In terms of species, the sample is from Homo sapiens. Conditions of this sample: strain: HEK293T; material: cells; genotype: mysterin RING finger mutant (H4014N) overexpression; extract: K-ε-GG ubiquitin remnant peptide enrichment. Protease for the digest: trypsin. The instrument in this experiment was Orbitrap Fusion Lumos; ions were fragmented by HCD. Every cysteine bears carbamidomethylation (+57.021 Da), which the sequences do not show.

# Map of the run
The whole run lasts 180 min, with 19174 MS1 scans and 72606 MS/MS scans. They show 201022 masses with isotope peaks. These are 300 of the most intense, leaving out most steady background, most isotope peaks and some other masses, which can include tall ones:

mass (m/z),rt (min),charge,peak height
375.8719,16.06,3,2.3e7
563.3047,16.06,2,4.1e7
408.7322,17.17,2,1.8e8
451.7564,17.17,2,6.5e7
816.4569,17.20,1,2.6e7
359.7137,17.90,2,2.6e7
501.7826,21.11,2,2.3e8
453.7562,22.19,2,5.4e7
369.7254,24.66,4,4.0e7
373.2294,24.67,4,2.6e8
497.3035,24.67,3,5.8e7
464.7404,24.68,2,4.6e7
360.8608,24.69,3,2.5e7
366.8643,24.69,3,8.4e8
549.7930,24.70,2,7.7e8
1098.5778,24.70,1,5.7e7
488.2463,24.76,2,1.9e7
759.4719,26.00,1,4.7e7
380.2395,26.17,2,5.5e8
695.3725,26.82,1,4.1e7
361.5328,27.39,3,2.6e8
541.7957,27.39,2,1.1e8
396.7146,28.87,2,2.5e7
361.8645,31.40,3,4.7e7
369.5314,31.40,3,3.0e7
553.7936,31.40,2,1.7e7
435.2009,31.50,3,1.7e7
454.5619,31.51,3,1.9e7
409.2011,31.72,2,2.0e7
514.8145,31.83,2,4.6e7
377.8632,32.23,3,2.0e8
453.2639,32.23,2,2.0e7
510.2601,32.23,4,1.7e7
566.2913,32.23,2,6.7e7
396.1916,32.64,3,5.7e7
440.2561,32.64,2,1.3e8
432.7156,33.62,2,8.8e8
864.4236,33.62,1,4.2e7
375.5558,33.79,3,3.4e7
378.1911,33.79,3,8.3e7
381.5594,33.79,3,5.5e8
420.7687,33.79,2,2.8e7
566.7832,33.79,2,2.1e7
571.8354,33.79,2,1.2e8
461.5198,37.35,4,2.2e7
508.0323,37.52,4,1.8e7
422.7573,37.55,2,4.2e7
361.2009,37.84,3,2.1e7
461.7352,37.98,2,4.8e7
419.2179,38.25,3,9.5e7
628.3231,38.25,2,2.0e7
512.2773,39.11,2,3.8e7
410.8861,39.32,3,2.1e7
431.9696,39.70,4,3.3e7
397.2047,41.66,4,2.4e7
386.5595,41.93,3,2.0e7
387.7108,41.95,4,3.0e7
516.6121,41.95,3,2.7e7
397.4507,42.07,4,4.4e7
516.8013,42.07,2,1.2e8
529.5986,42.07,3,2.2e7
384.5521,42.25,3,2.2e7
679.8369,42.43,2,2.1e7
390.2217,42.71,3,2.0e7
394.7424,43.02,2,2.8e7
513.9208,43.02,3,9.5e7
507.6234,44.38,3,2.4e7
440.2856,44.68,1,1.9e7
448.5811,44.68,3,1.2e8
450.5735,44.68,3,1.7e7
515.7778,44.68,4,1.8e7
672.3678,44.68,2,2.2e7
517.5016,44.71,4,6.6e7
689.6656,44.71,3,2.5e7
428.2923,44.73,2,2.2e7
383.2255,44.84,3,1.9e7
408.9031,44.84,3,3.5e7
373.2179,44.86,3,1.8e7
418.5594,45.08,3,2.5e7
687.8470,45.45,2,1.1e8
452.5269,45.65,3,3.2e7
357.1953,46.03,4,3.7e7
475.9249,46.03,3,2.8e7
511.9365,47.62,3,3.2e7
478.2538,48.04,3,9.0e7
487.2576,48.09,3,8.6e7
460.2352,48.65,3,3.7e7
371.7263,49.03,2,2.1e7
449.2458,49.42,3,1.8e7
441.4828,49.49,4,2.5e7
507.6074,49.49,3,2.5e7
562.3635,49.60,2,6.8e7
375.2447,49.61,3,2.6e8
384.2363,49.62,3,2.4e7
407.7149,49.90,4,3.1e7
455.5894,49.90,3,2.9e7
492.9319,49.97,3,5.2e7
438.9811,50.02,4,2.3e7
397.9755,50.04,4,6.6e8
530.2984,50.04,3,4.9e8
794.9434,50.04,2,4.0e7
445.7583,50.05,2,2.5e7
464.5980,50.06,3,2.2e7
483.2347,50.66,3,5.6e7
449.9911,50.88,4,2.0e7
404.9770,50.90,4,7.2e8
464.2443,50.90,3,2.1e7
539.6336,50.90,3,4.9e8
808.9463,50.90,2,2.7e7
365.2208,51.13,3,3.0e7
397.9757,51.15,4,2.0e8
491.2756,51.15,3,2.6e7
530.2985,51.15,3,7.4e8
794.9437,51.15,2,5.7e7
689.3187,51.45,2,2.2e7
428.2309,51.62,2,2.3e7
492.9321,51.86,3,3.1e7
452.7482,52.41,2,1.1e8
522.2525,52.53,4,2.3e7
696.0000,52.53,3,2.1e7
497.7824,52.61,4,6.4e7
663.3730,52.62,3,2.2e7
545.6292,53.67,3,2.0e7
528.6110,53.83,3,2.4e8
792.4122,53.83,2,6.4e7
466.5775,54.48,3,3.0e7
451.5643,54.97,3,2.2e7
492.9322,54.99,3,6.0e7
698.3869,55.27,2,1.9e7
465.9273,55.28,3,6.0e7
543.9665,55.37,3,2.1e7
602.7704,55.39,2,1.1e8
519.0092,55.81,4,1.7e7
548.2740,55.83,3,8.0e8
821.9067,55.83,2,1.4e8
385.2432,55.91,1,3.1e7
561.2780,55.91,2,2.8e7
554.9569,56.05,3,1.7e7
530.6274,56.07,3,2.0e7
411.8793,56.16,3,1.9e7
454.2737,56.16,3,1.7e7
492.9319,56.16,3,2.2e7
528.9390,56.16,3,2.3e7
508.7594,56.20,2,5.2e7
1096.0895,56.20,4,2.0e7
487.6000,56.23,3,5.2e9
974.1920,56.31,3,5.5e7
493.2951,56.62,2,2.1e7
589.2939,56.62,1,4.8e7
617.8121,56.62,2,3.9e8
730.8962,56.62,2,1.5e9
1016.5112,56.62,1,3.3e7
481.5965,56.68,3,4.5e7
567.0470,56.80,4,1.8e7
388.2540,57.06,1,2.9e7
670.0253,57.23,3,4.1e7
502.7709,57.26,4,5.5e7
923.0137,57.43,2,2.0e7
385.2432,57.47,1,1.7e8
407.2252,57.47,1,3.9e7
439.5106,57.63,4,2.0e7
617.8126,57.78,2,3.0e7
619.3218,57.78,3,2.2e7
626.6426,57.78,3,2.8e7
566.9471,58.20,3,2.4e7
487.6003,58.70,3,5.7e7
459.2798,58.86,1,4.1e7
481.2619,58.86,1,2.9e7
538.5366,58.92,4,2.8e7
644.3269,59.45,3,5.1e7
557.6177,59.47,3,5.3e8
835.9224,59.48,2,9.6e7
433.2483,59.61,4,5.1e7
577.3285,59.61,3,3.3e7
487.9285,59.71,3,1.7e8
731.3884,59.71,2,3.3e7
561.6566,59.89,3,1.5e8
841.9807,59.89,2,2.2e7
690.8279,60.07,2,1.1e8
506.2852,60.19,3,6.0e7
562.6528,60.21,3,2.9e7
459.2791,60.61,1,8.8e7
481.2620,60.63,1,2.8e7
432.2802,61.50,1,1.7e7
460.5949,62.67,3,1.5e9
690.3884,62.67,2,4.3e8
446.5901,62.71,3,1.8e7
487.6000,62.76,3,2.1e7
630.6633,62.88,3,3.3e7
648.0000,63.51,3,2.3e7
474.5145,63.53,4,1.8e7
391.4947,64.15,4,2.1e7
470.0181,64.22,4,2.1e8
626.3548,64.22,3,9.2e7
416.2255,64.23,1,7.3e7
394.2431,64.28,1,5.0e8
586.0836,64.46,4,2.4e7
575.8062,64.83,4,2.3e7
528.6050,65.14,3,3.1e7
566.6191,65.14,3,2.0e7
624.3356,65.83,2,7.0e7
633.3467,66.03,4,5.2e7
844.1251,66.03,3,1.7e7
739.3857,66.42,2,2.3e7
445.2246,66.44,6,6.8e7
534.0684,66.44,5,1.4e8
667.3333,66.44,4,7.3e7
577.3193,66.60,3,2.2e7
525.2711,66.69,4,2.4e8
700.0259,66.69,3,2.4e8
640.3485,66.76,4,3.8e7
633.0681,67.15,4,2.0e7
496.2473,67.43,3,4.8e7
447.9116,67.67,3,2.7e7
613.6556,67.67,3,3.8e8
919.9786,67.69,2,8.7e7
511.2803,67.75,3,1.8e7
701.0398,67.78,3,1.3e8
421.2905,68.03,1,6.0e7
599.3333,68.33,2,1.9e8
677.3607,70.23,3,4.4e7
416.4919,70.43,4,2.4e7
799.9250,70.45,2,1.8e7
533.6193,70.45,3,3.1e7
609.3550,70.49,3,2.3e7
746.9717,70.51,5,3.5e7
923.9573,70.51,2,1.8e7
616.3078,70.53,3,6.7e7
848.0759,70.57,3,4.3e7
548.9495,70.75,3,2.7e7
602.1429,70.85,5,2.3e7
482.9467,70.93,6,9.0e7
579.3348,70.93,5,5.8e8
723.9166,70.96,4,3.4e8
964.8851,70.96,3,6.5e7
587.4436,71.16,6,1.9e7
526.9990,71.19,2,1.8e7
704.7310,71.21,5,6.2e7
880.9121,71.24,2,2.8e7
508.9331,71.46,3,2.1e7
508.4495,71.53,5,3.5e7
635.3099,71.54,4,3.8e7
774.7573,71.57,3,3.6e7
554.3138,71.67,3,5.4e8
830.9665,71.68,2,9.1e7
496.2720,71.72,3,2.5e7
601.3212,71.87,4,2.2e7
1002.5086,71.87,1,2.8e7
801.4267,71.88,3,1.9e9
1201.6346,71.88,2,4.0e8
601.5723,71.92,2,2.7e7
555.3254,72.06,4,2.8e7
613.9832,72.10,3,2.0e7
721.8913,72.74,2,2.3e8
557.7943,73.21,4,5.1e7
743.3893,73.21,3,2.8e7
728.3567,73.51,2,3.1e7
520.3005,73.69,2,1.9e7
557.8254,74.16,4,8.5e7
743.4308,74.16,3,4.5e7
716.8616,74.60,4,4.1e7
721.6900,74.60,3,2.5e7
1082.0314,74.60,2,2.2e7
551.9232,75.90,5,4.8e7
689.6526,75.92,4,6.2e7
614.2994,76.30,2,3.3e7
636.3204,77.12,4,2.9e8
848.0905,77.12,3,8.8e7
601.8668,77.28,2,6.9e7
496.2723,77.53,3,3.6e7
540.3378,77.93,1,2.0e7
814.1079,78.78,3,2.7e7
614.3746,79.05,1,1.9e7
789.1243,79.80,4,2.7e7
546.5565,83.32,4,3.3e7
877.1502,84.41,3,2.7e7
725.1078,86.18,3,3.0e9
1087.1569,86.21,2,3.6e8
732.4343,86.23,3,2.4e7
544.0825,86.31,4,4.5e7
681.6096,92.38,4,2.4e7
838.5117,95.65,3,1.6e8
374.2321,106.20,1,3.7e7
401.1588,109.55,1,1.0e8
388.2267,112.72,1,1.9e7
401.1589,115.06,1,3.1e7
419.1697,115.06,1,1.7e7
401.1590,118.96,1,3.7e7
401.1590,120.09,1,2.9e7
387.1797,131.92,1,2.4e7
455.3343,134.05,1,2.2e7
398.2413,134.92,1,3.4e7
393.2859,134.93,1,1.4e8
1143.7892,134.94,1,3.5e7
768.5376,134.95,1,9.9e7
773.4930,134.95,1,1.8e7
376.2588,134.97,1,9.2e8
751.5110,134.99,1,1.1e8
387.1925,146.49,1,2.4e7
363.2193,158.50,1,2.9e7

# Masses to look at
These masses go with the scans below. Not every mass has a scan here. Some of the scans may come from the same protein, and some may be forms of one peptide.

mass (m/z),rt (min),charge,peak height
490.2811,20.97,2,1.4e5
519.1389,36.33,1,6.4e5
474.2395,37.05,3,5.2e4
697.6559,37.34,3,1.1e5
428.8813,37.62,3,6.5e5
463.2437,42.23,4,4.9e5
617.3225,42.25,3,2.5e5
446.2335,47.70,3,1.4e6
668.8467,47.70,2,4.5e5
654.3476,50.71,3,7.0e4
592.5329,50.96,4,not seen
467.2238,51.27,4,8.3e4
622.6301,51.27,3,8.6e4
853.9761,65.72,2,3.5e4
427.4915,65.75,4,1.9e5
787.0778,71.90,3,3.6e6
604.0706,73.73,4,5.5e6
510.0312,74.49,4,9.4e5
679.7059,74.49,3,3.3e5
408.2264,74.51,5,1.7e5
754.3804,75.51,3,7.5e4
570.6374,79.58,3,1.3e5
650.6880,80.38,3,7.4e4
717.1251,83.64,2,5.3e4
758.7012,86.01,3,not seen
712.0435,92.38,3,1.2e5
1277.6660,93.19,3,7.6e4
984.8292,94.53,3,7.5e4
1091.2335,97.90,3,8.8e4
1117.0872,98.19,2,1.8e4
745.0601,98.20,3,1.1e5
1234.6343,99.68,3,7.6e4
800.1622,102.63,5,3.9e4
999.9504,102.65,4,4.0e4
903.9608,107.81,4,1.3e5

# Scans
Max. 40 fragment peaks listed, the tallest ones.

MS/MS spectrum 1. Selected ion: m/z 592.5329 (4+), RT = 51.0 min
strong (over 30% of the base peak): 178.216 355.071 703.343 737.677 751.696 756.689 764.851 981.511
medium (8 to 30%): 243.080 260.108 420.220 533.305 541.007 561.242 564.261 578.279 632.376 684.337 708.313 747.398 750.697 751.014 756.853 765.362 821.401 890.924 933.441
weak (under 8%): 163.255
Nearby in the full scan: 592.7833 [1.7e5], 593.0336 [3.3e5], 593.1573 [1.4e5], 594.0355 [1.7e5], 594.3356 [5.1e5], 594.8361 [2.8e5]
Peptide candidates:
- VCK[GG]SHLLNCCPHDVLSGTR | 0.99
From: Putative RNA-binding protein Luc7-like 2 (LUC7L2, Q9Y383)
Peaks accounted for:
y4: 420.220
y5: 533.305
y6: 632.376
y7: 747.398
y9: 981.511
y12^2+: 708.313
y13^2+: 764.851
y14^2+: 821.401
y16^2+: 933.441
y17^3+: 703.343
y18^3+: 756.689
b2: 260.108

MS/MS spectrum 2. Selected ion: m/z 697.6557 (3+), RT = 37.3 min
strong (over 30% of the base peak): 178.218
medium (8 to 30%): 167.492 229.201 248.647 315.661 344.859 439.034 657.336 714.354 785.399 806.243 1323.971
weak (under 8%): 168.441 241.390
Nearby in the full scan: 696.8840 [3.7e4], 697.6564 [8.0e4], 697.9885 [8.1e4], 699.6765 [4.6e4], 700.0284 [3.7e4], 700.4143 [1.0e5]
Peptide candidates:
- TTQSGQMSGEGK[GG]AGPPGGSSR | 0.60
From: Cleavage and polyadenylation specificity factor subunit 6 (CPSF6, Q16630), if the peptide is right
Peaks accounted for:
y7: 657.336
y8: 714.354
y9: 785.399

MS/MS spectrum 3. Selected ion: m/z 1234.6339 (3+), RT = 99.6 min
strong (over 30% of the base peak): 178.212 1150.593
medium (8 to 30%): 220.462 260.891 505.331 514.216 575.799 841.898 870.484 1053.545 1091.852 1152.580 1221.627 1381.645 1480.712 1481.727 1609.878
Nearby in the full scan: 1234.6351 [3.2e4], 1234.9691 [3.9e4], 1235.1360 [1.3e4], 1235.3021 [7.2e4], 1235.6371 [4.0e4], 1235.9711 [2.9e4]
Peptide candidates:
- QSLGELIGTLNAAK[GG]VPADTEVVCAPPTAYIDFAR | 0.60
From: Triosephosphate isomerase (TPI1, P60174), if the peptide is right
Peaks accounted for:
y9: 1053.545
y10: 1150.593
y10^2+: 575.799
y11: 1221.627
y12: 1381.645
y13: 1480.712
b15: 1609.878
internal PADTE: 514.216
y13 iso1: 1481.727

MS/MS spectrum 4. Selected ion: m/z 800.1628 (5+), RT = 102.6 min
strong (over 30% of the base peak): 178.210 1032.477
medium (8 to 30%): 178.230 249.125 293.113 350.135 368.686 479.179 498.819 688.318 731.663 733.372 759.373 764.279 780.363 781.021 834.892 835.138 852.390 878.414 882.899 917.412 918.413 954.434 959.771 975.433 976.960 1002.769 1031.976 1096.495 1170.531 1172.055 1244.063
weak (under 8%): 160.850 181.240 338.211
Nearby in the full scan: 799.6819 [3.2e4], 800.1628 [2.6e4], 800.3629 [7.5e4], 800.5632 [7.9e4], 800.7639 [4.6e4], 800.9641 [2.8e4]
Peptide candidates:
- ADYEIASK[GG]EQDFFFELDAMDHLQSFIADCDRR | 0.90
From: Putative RNA-binding protein Luc7-like 2 (LUC7L2, Q9Y383)
Peaks accounted for:
y12^2+: 759.373
y16^2+: 975.433
y17^2+: 1031.976
y17^3+: 688.318
y18^2+: 1096.495
y19^3+: 780.363
y21^3+: 878.414
b3: 350.135
b4: 479.179
y17^2+ iso1: 1032.477

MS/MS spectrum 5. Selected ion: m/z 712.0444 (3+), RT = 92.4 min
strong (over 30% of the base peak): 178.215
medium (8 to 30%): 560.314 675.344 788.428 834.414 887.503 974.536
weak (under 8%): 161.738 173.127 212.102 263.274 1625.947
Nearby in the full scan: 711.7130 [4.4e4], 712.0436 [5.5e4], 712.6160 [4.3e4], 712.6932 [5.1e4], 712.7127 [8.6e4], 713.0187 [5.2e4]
Peptide candidates:
- SSSILK[GG]GMELSVLDSLNAR | 0.90
From: AP-3 complex subunit delta-1 (AP3D1, O14617)
Peaks accounted for:
y5: 560.314
y6: 675.344
y7: 788.428
y8: 887.503
y9: 974.536

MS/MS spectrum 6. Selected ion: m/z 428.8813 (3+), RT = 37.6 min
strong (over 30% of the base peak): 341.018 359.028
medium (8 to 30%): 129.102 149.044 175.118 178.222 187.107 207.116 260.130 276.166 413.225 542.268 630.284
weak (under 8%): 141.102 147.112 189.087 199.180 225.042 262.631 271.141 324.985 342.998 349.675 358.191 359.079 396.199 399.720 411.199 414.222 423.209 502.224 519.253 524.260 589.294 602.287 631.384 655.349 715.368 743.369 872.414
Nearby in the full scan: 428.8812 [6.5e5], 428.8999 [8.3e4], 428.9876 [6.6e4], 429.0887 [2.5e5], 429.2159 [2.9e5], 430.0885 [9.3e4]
Peptide candidates: none found

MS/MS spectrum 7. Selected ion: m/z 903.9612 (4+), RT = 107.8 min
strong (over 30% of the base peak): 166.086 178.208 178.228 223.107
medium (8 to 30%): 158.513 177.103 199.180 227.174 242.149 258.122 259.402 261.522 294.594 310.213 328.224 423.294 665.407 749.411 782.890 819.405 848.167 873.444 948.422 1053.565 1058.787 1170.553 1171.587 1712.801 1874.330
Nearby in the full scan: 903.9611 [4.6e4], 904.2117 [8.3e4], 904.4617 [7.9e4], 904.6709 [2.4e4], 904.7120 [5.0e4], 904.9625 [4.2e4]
Peptide candidates:
- IITITGTQDQIQNAQYLLQNSVK[GG]QYADVEGF | 0.60
From: Isoform 2 of Heterogeneous nuclear ribonucleoprotein K (HNRNPK, P61978-2) (or a close relative), if the peptide is right
Peaks accounted for:
y1: 166.086
y2: 223.107
y9: 1170.553
b2: 227.174
b3: 328.224
b3-H2O: 310.213
b4-H2O: 423.294
b10-H2O: 1053.565
a2: 199.180

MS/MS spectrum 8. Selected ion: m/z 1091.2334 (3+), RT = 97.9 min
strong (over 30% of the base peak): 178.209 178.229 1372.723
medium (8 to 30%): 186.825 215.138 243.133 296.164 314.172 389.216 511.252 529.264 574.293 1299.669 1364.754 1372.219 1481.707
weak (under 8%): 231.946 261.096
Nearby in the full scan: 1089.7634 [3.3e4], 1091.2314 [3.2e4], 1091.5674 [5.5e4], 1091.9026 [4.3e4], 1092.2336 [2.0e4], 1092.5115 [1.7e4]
Peptide candidates:
- ELASQPDVDGFLVGGASLKPEFVDIINAK[GG]Q | 0.60
From: Triosephosphate isomerase (TPI1, P60174), if the peptide is right
Peaks accounted for:
y2: 389.216
y4: 574.293
y25^2+: 1372.219
b2: 243.133
b3: 314.172
b5: 529.264
b3-H2O: 296.164
b5-H2O: 511.252
a2: 215.138

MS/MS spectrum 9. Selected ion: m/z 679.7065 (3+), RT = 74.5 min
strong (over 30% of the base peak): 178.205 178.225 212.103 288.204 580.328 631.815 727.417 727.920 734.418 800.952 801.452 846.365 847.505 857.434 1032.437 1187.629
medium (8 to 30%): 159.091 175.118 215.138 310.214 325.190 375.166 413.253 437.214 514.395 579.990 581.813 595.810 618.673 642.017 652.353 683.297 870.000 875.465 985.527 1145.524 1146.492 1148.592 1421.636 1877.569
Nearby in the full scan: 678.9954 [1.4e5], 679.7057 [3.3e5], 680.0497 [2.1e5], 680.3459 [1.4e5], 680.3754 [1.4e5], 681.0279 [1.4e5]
Peptide candidates:
- LADHFGGK[GG]LHLGFIEIR | 0.90
From: Putative RNA-binding protein Luc7-like 2 (LUC7L2, Q9Y383)
Peaks accounted for:
y1: 175.118
y2: 288.204
y6: 734.418
y7: 847.505
y12^2+: 727.417
y13^2+: 800.952
y14^3+: 579.990
b4: 437.214
b10^2+: 595.810
b11^2+: 652.353
b15^2+: 875.465
internal GK[GG]L: 413.253
y12^2+ iso1: 727.920
y13^2+ iso1: 801.452

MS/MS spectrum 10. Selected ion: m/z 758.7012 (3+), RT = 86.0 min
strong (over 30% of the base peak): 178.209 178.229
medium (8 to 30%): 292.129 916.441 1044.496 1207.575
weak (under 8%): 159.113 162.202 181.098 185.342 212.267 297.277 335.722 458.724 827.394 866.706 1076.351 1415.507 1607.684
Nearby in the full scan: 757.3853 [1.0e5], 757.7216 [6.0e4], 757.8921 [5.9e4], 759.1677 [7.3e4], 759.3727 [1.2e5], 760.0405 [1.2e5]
Peptide candidates:
- YQFLCLK[GG]YGAPEDWELK | 0.90
From: Tubulin-specific chaperone E (TBCE, Q15813)
Peaks accounted for:
y7: 916.441
y7^2+: 458.724
y9: 1044.496
b2: 292.129

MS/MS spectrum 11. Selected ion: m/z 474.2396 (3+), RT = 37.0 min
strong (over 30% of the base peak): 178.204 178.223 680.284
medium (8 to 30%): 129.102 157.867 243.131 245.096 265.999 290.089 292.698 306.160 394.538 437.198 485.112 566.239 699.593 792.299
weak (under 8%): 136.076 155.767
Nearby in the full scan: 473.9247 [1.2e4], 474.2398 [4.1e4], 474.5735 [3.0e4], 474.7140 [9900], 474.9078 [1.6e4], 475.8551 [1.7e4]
Peptide candidates:
- KK[GG]QLENEMMR | 0.65
- K[GG]KQLENEMMR | 0.20
From: Serine/threonine-protein kinase LATS1 (LATS1, O95835)
Peaks accounted for, assuming the first:
y2: 306.160
y3: 437.198
y4: 566.239
y5: 680.284
y6-NH3: 792.299

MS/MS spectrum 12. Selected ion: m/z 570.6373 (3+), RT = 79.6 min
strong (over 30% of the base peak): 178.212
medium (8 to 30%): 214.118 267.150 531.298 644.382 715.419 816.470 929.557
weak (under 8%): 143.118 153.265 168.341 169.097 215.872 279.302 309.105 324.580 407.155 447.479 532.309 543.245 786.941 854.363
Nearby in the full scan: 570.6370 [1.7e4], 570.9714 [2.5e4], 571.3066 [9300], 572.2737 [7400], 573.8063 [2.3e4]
Peptide candidates:
- VNFGTDFLTAIK[GG]NR | 0.90
From: Tubulin-specific chaperone E (TBCE, Q15813)
Peaks accounted for:
y3: 531.298
y4: 644.382
y5: 715.419
y6: 816.470
y7: 929.557
b2: 214.118

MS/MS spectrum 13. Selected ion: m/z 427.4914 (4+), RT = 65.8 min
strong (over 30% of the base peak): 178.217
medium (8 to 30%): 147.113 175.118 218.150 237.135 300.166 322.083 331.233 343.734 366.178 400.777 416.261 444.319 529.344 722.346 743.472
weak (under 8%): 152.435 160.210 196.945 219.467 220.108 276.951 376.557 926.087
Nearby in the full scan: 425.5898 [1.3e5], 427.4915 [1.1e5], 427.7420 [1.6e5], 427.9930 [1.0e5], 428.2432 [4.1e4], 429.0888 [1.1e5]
Peptide candidates:
- VHELNEEIGK[GG]LLAK | 0.99
From: Putative RNA-binding protein Luc7-like 2 (LUC7L2, Q9Y383) (or a close relative)
Peaks accounted for:
y1: 147.113
y2: 218.150
y3: 331.233
y4: 444.319
y5^2+: 343.734
y6: 743.472
b2: 237.135
b3: 366.178
b6: 722.346

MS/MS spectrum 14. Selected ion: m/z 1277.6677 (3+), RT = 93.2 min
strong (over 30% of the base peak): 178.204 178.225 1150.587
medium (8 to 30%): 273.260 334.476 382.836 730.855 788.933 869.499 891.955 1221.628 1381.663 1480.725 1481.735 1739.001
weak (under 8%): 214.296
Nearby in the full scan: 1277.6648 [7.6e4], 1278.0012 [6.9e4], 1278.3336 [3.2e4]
Peptide candidates:
- KQSLGELIGTLNAAK[GG]VPADTEVVCAPPTAYIDFAR selected as M+1 | 0.30
- K[GG]QSLGELIGTLNAAKVPADTEVVCAPPTAYIDFAR selected as M+1 | 0.30
From: Triosephosphate isomerase (TPI1, P60174), if the peptide is right
Peaks accounted for, assuming the first:
y10: 1150.587
y11: 1221.628
y12: 1381.663
y13: 1480.725
b8: 869.499
y13 iso1: 1481.735

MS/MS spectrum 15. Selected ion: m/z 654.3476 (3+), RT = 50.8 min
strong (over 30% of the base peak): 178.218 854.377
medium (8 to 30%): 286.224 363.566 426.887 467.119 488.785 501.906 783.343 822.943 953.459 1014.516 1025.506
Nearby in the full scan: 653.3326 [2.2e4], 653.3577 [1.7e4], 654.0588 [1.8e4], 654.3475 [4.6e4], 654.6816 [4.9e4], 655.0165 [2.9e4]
Peptide candidates:
- QKLDPK[GG]IAVAAQNCYK | 0.40
- QK[GG]LDPKIAVAAQNCYK | 0.20
From: Triosephosphate isomerase (TPI1, P60174), if the peptide is right
Peaks accounted for, assuming the first:
y6: 783.343
y7: 854.377
y8: 953.459

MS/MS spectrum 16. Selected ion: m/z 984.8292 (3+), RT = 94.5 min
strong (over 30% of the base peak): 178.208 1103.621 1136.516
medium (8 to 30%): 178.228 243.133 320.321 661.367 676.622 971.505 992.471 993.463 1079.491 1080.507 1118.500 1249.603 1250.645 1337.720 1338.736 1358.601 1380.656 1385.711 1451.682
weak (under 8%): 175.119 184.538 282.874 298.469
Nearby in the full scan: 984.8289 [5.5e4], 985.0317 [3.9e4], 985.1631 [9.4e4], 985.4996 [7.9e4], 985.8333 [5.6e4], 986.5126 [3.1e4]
Peptide candidates:
- ELALNTAQFAK[GG]SLAMLGSSEDNTALSR | 0.90
From: Sorting nexin-1 (SNX1, Q13596)
Peaks accounted for:
y1: 175.119
y6: 661.367
y9: 992.471
y10: 1079.491
y11: 1136.516
y12: 1249.603
y13: 1380.656
y14: 1451.682
b2: 243.133
y11-H2O: 1118.500

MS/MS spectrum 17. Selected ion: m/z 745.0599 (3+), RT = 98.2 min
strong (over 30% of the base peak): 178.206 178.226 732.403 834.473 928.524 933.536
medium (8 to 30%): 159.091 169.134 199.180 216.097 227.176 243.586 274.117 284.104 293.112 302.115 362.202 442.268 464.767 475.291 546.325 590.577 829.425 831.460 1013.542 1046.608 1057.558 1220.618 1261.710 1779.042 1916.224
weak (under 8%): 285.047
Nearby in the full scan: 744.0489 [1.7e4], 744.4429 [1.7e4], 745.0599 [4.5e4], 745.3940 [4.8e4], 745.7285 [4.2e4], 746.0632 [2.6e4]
Peptide candidates:
- DWSK[GG]VVLAYEPVWAIGTGK | 0.99
From: Triosephosphate isomerase (TPI1, P60174)
Peaks accounted for:
y4: 362.202
y5: 475.291
y6: 546.325
y7: 732.403
y8: 831.460
y9: 928.524
y9^2+: 464.767
y10: 1057.558
y11: 1220.618
b2: 302.115
b6: 829.425
b8: 1013.542
b2-H2O: 284.104
a2: 274.117
internal GTG: 216.097
internal YE: 293.112
imm(W): 159.091
Probable co-eluting peptide: LISQIVSSITASLR (2+, m/z 744.44): b2 227.176, b4 442.268, y8 834.473, y9 933.536, y12 1261.710

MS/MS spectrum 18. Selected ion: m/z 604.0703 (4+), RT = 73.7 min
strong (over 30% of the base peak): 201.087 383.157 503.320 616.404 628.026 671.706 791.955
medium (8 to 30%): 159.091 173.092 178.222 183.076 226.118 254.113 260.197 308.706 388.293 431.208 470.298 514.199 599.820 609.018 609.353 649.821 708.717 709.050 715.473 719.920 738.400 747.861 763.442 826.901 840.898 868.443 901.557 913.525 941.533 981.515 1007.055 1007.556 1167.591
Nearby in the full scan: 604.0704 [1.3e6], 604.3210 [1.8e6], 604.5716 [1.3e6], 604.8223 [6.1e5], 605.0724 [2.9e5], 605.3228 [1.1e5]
Peptide candidates: unassigned

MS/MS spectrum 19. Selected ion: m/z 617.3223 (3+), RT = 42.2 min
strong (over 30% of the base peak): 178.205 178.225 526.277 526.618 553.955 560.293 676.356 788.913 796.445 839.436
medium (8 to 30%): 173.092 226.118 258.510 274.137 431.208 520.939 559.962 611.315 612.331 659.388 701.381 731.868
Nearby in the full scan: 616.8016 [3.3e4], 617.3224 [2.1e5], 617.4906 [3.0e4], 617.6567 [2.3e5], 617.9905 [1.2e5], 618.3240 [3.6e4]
Peptide candidates:
- TATPQQAQEVHEK[GG]LR | 0.90
From: Triosephosphate isomerase (TPI1, P60174)
Peaks accounted for:
y4: 659.388
y5: 796.445
y9^2+: 612.331
y10^2+: 676.356
y12^2+: 788.913
y12^3+: 526.277
y13^2+: 839.436
y13^3+: 559.962
b2: 173.092
b3: 274.137
y11-NH3^2+: 731.868
precursor-H2O^3+: 611.315
internal PQ: 226.118
y13^3+ iso1: 560.293

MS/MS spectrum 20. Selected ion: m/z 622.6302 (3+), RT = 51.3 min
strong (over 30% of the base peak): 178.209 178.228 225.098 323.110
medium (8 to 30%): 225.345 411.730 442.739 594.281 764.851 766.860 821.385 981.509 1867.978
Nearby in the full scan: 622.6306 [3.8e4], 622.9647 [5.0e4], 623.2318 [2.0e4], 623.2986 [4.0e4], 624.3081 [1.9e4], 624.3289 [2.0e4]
Peptide candidates:
- SHLLNCCPHDVLSGTR | 0.90
From: Putative RNA-binding protein Luc7-like 2 (LUC7L2, Q9Y383)
Peaks accounted for:
y9: 981.509
y13^2+: 764.851
b2: 225.098

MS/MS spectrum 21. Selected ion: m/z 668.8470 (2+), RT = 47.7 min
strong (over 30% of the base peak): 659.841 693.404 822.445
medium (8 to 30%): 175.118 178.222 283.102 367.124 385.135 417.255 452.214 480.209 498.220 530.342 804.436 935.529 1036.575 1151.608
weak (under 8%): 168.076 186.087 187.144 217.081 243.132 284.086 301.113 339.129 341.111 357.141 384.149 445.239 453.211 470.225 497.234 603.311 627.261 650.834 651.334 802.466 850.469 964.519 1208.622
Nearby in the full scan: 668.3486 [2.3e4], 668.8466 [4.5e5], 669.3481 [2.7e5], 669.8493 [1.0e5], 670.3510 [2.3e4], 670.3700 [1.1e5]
Peptide candidates:
- QGDTIEYLK[GG]R | 0.99
From: Transmembrane protein 192 (TMEM192, Q8IY95)
Peaks accounted for:
y1: 175.118
y2: 417.255
y3: 530.342
y4: 693.404
y5: 822.445
y6: 935.529
y7: 1036.575
y8: 1151.608
y9: 1208.622
b2: 186.087
b3: 301.113
y5-H2O: 804.436
b2-H2O: 168.076
b3-H2O: 283.102
b3-NH3: 284.086
b4-H2O: 384.149
b4-NH3: 385.135
b5-H2O: 497.234
b5-NH3: 498.220
b6-NH3: 627.261
precursor-H2O^2+: 659.841
internal DT: 217.081
internal IE: 243.132

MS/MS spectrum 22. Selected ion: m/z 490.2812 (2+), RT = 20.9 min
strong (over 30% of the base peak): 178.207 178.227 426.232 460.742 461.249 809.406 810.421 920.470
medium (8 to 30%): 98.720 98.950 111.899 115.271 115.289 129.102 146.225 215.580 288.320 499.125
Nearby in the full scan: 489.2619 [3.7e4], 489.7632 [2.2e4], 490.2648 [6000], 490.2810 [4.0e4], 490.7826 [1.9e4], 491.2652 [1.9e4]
Peptide candidates: no reliable match

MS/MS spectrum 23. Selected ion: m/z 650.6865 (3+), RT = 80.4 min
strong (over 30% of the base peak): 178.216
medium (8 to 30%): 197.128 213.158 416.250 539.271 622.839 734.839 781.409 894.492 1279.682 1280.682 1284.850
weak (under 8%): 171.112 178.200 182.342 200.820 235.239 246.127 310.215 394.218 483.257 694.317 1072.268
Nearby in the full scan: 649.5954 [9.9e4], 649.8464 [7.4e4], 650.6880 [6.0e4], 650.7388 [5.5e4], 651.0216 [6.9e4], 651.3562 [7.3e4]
Peptide candidates:
- AVGTQTLSGAGLLK[GG]MFNK | 0.90
From: Sorting nexin-1 (SNX1, Q13596)
Peaks accounted for:
y4: 539.271
y5: 781.409
y6: 894.492
y11: 1279.682
b2: 171.112
y11 iso1: 1280.682

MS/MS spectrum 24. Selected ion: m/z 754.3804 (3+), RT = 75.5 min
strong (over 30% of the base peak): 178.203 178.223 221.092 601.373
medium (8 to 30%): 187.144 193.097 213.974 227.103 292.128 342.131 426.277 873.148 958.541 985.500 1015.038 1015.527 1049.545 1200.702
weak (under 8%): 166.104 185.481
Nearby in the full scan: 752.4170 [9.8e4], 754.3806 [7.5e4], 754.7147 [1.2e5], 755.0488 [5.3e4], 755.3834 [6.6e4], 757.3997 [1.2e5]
Peptide candidates:
- YGAPEDWELK[GG]TQQPLMLK | 0.90
From: Tubulin-specific chaperone E (TBCE, Q15813)
Peaks accounted for:
y5: 601.373
y8: 958.541
y15^2+: 985.500
y17^2+: 1049.545
b2: 221.092
b3: 292.128
a2: 193.097
internal PED: 342.131

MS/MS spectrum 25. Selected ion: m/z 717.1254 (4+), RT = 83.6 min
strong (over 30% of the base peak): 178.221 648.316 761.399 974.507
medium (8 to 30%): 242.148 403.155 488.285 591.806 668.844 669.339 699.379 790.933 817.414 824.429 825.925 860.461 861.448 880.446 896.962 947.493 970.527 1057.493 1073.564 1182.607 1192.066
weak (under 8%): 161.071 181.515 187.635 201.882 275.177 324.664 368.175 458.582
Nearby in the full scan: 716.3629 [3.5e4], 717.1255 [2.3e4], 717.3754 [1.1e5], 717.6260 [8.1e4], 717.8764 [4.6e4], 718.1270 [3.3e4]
Peptide candidates:
- LKEK[GG]LEDPDPGVQSAAVNVICELAR | 0.50
- LK[GG]EKLEDPDPGVQSAAVNVICELAR | 0.40
From: AP-3 complex subunit delta-1 (AP3D1, O14617)
Peaks accounted for, assuming the first:
y4: 488.285
y5: 648.316
y5^2+: 324.664
y6: 761.399
y7: 860.461
y8: 974.507
b7: 970.527
b9: 1182.607
b9^2+: 591.806
b11^2+: 668.844
b14^2+: 825.925
b15^2+: 861.448
b16^2+: 896.962
b18^3+: 669.339
b14-NH3^2+: 817.414

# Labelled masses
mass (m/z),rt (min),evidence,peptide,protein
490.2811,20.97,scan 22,unknown,-
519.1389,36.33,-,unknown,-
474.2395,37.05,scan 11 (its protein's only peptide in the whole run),KK[GG]QLENEMMR (site uncertain),LATS1 (rests on one peptide)
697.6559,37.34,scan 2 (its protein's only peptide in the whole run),TTQSGQMSGEGK[GG]AGPPGGSSR (uncertain),"CPSF6, if the peptide is right (rests on one peptide)"
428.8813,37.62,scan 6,unknown,-
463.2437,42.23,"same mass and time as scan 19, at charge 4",TATPQQAQEVHEK[GG]LR,TPI1
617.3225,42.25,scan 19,TATPQQAQEVHEK[GG]LR,TPI1
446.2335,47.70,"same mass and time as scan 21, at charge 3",QGDTIEYLK[GG]R,TMEM192
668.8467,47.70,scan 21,QGDTIEYLK[GG]R,TMEM192
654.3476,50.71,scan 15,QKLDPK[GG]IAVAAQNCYK (only a guess),"TPI1, if the peptide is right"
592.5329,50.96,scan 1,VCK[GG]SHLLNCCPHDVLSGTR,LUC7L2
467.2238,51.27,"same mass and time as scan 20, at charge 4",SHLLNCCPHDVLSGTR,LUC7L2
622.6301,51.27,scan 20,SHLLNCCPHDVLSGTR,LUC7L2
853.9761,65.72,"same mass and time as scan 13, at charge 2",VHELNEEIGK[GG]LLAK,LUC7L2 (or a close relative)
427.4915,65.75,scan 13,VHELNEEIGK[GG]LLAK,LUC7L2 (or a close relative)
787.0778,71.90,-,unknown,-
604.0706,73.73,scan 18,unknown,-
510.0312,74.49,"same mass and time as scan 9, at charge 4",LADHFGGK[GG]LHLGFIEIR,LUC7L2
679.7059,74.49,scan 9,LADHFGGK[GG]LHLGFIEIR,LUC7L2
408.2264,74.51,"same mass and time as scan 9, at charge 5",LADHFGGK[GG]LHLGFIEIR,LUC7L2
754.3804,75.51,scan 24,YGAPEDWELK[GG]TQQPLMLK,TBCE
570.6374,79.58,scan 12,VNFGTDFLTAIK[GG]NR,TBCE
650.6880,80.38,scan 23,AVGTQTLSGAGLLK[GG]MFNK,SNX1
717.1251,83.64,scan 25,LKEK[GG]LEDPDPGVQSAAVNVICELAR (site uncertain),AP3D1
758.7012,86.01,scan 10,YQFLCLK[GG]YGAPEDWELK,TBCE
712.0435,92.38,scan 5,SSSILK[GG]GMELSVLDSLNAR,AP3D1
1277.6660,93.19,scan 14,KQSLGELIGTLNAAK[GG]VPADTEVVCAPPTAYIDFAR selected as M+1 (only a guess),"TPI1, if the peptide is right"
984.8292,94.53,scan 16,ELALNTAQFAK[GG]SLAMLGSSEDNTALSR,SNX1
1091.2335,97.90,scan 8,ELASQPDVDGFLVGGASLKPEFVDIINAK[GG]Q (uncertain),"TPI1, if the peptide is right"
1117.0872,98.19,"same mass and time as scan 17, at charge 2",DWSK[GG]VVLAYEPVWAIGTGK,TPI1
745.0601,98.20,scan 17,DWSK[GG]VVLAYEPVWAIGTGK,TPI1
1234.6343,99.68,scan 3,QSLGELIGTLNAAK[GG]VPADTEVVCAPPTAYIDFAR (uncertain),"TPI1, if the peptide is right"
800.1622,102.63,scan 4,ADYEIASK[GG]EQDFFFELDAMDHLQSFIADCDRR,LUC7L2
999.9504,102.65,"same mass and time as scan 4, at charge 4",ADYEIASK[GG]EQDFFFELDAMDHLQSFIADCDRR,LUC7L2
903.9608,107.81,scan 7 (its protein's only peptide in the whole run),IITITGTQDQIQNAQYLLQNSVK[GG]QYADVEGF (uncertain),"HNRNPK (or a close relative), if the peptide is right (rests on one peptide)"

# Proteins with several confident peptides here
- Scans 1, 4, 9, 13 and 20: 5 peptides of Putative RNA-binding protein Luc7-like 2 (LUC7L2, Q9Y383). These scans cover residues 35-53, 69-100, 126-139 and 206-222 of its 392 residues. 1 of the peptides could also come from a close relative.
- Scans 5 and 25: 2 peptides of AP-3 complex subunit delta-1 (AP3D1, O14617). These scans cover residues 188-212 and 957-975 of its 1153 residues.
- Scans 10, 12 and 24: 3 peptides of Tubulin-specific chaperone E (TBCE, Q15813). These scans cover residues 75-88 and 418-442 of its 527 residues.
- Scans 16 and 23: 2 peptides of Sorting nexin-1 (SNX1, Q13596). These scans cover residues 273-290 and 339-365 of its 522 residues.
- Scans 17 and 19: 2 peptides of Triosephosphate isomerase (TPI1, P60174). These scans cover residues 157-190 of its 249 residues. Scans 3, 8, 14 and 15 may belong here too.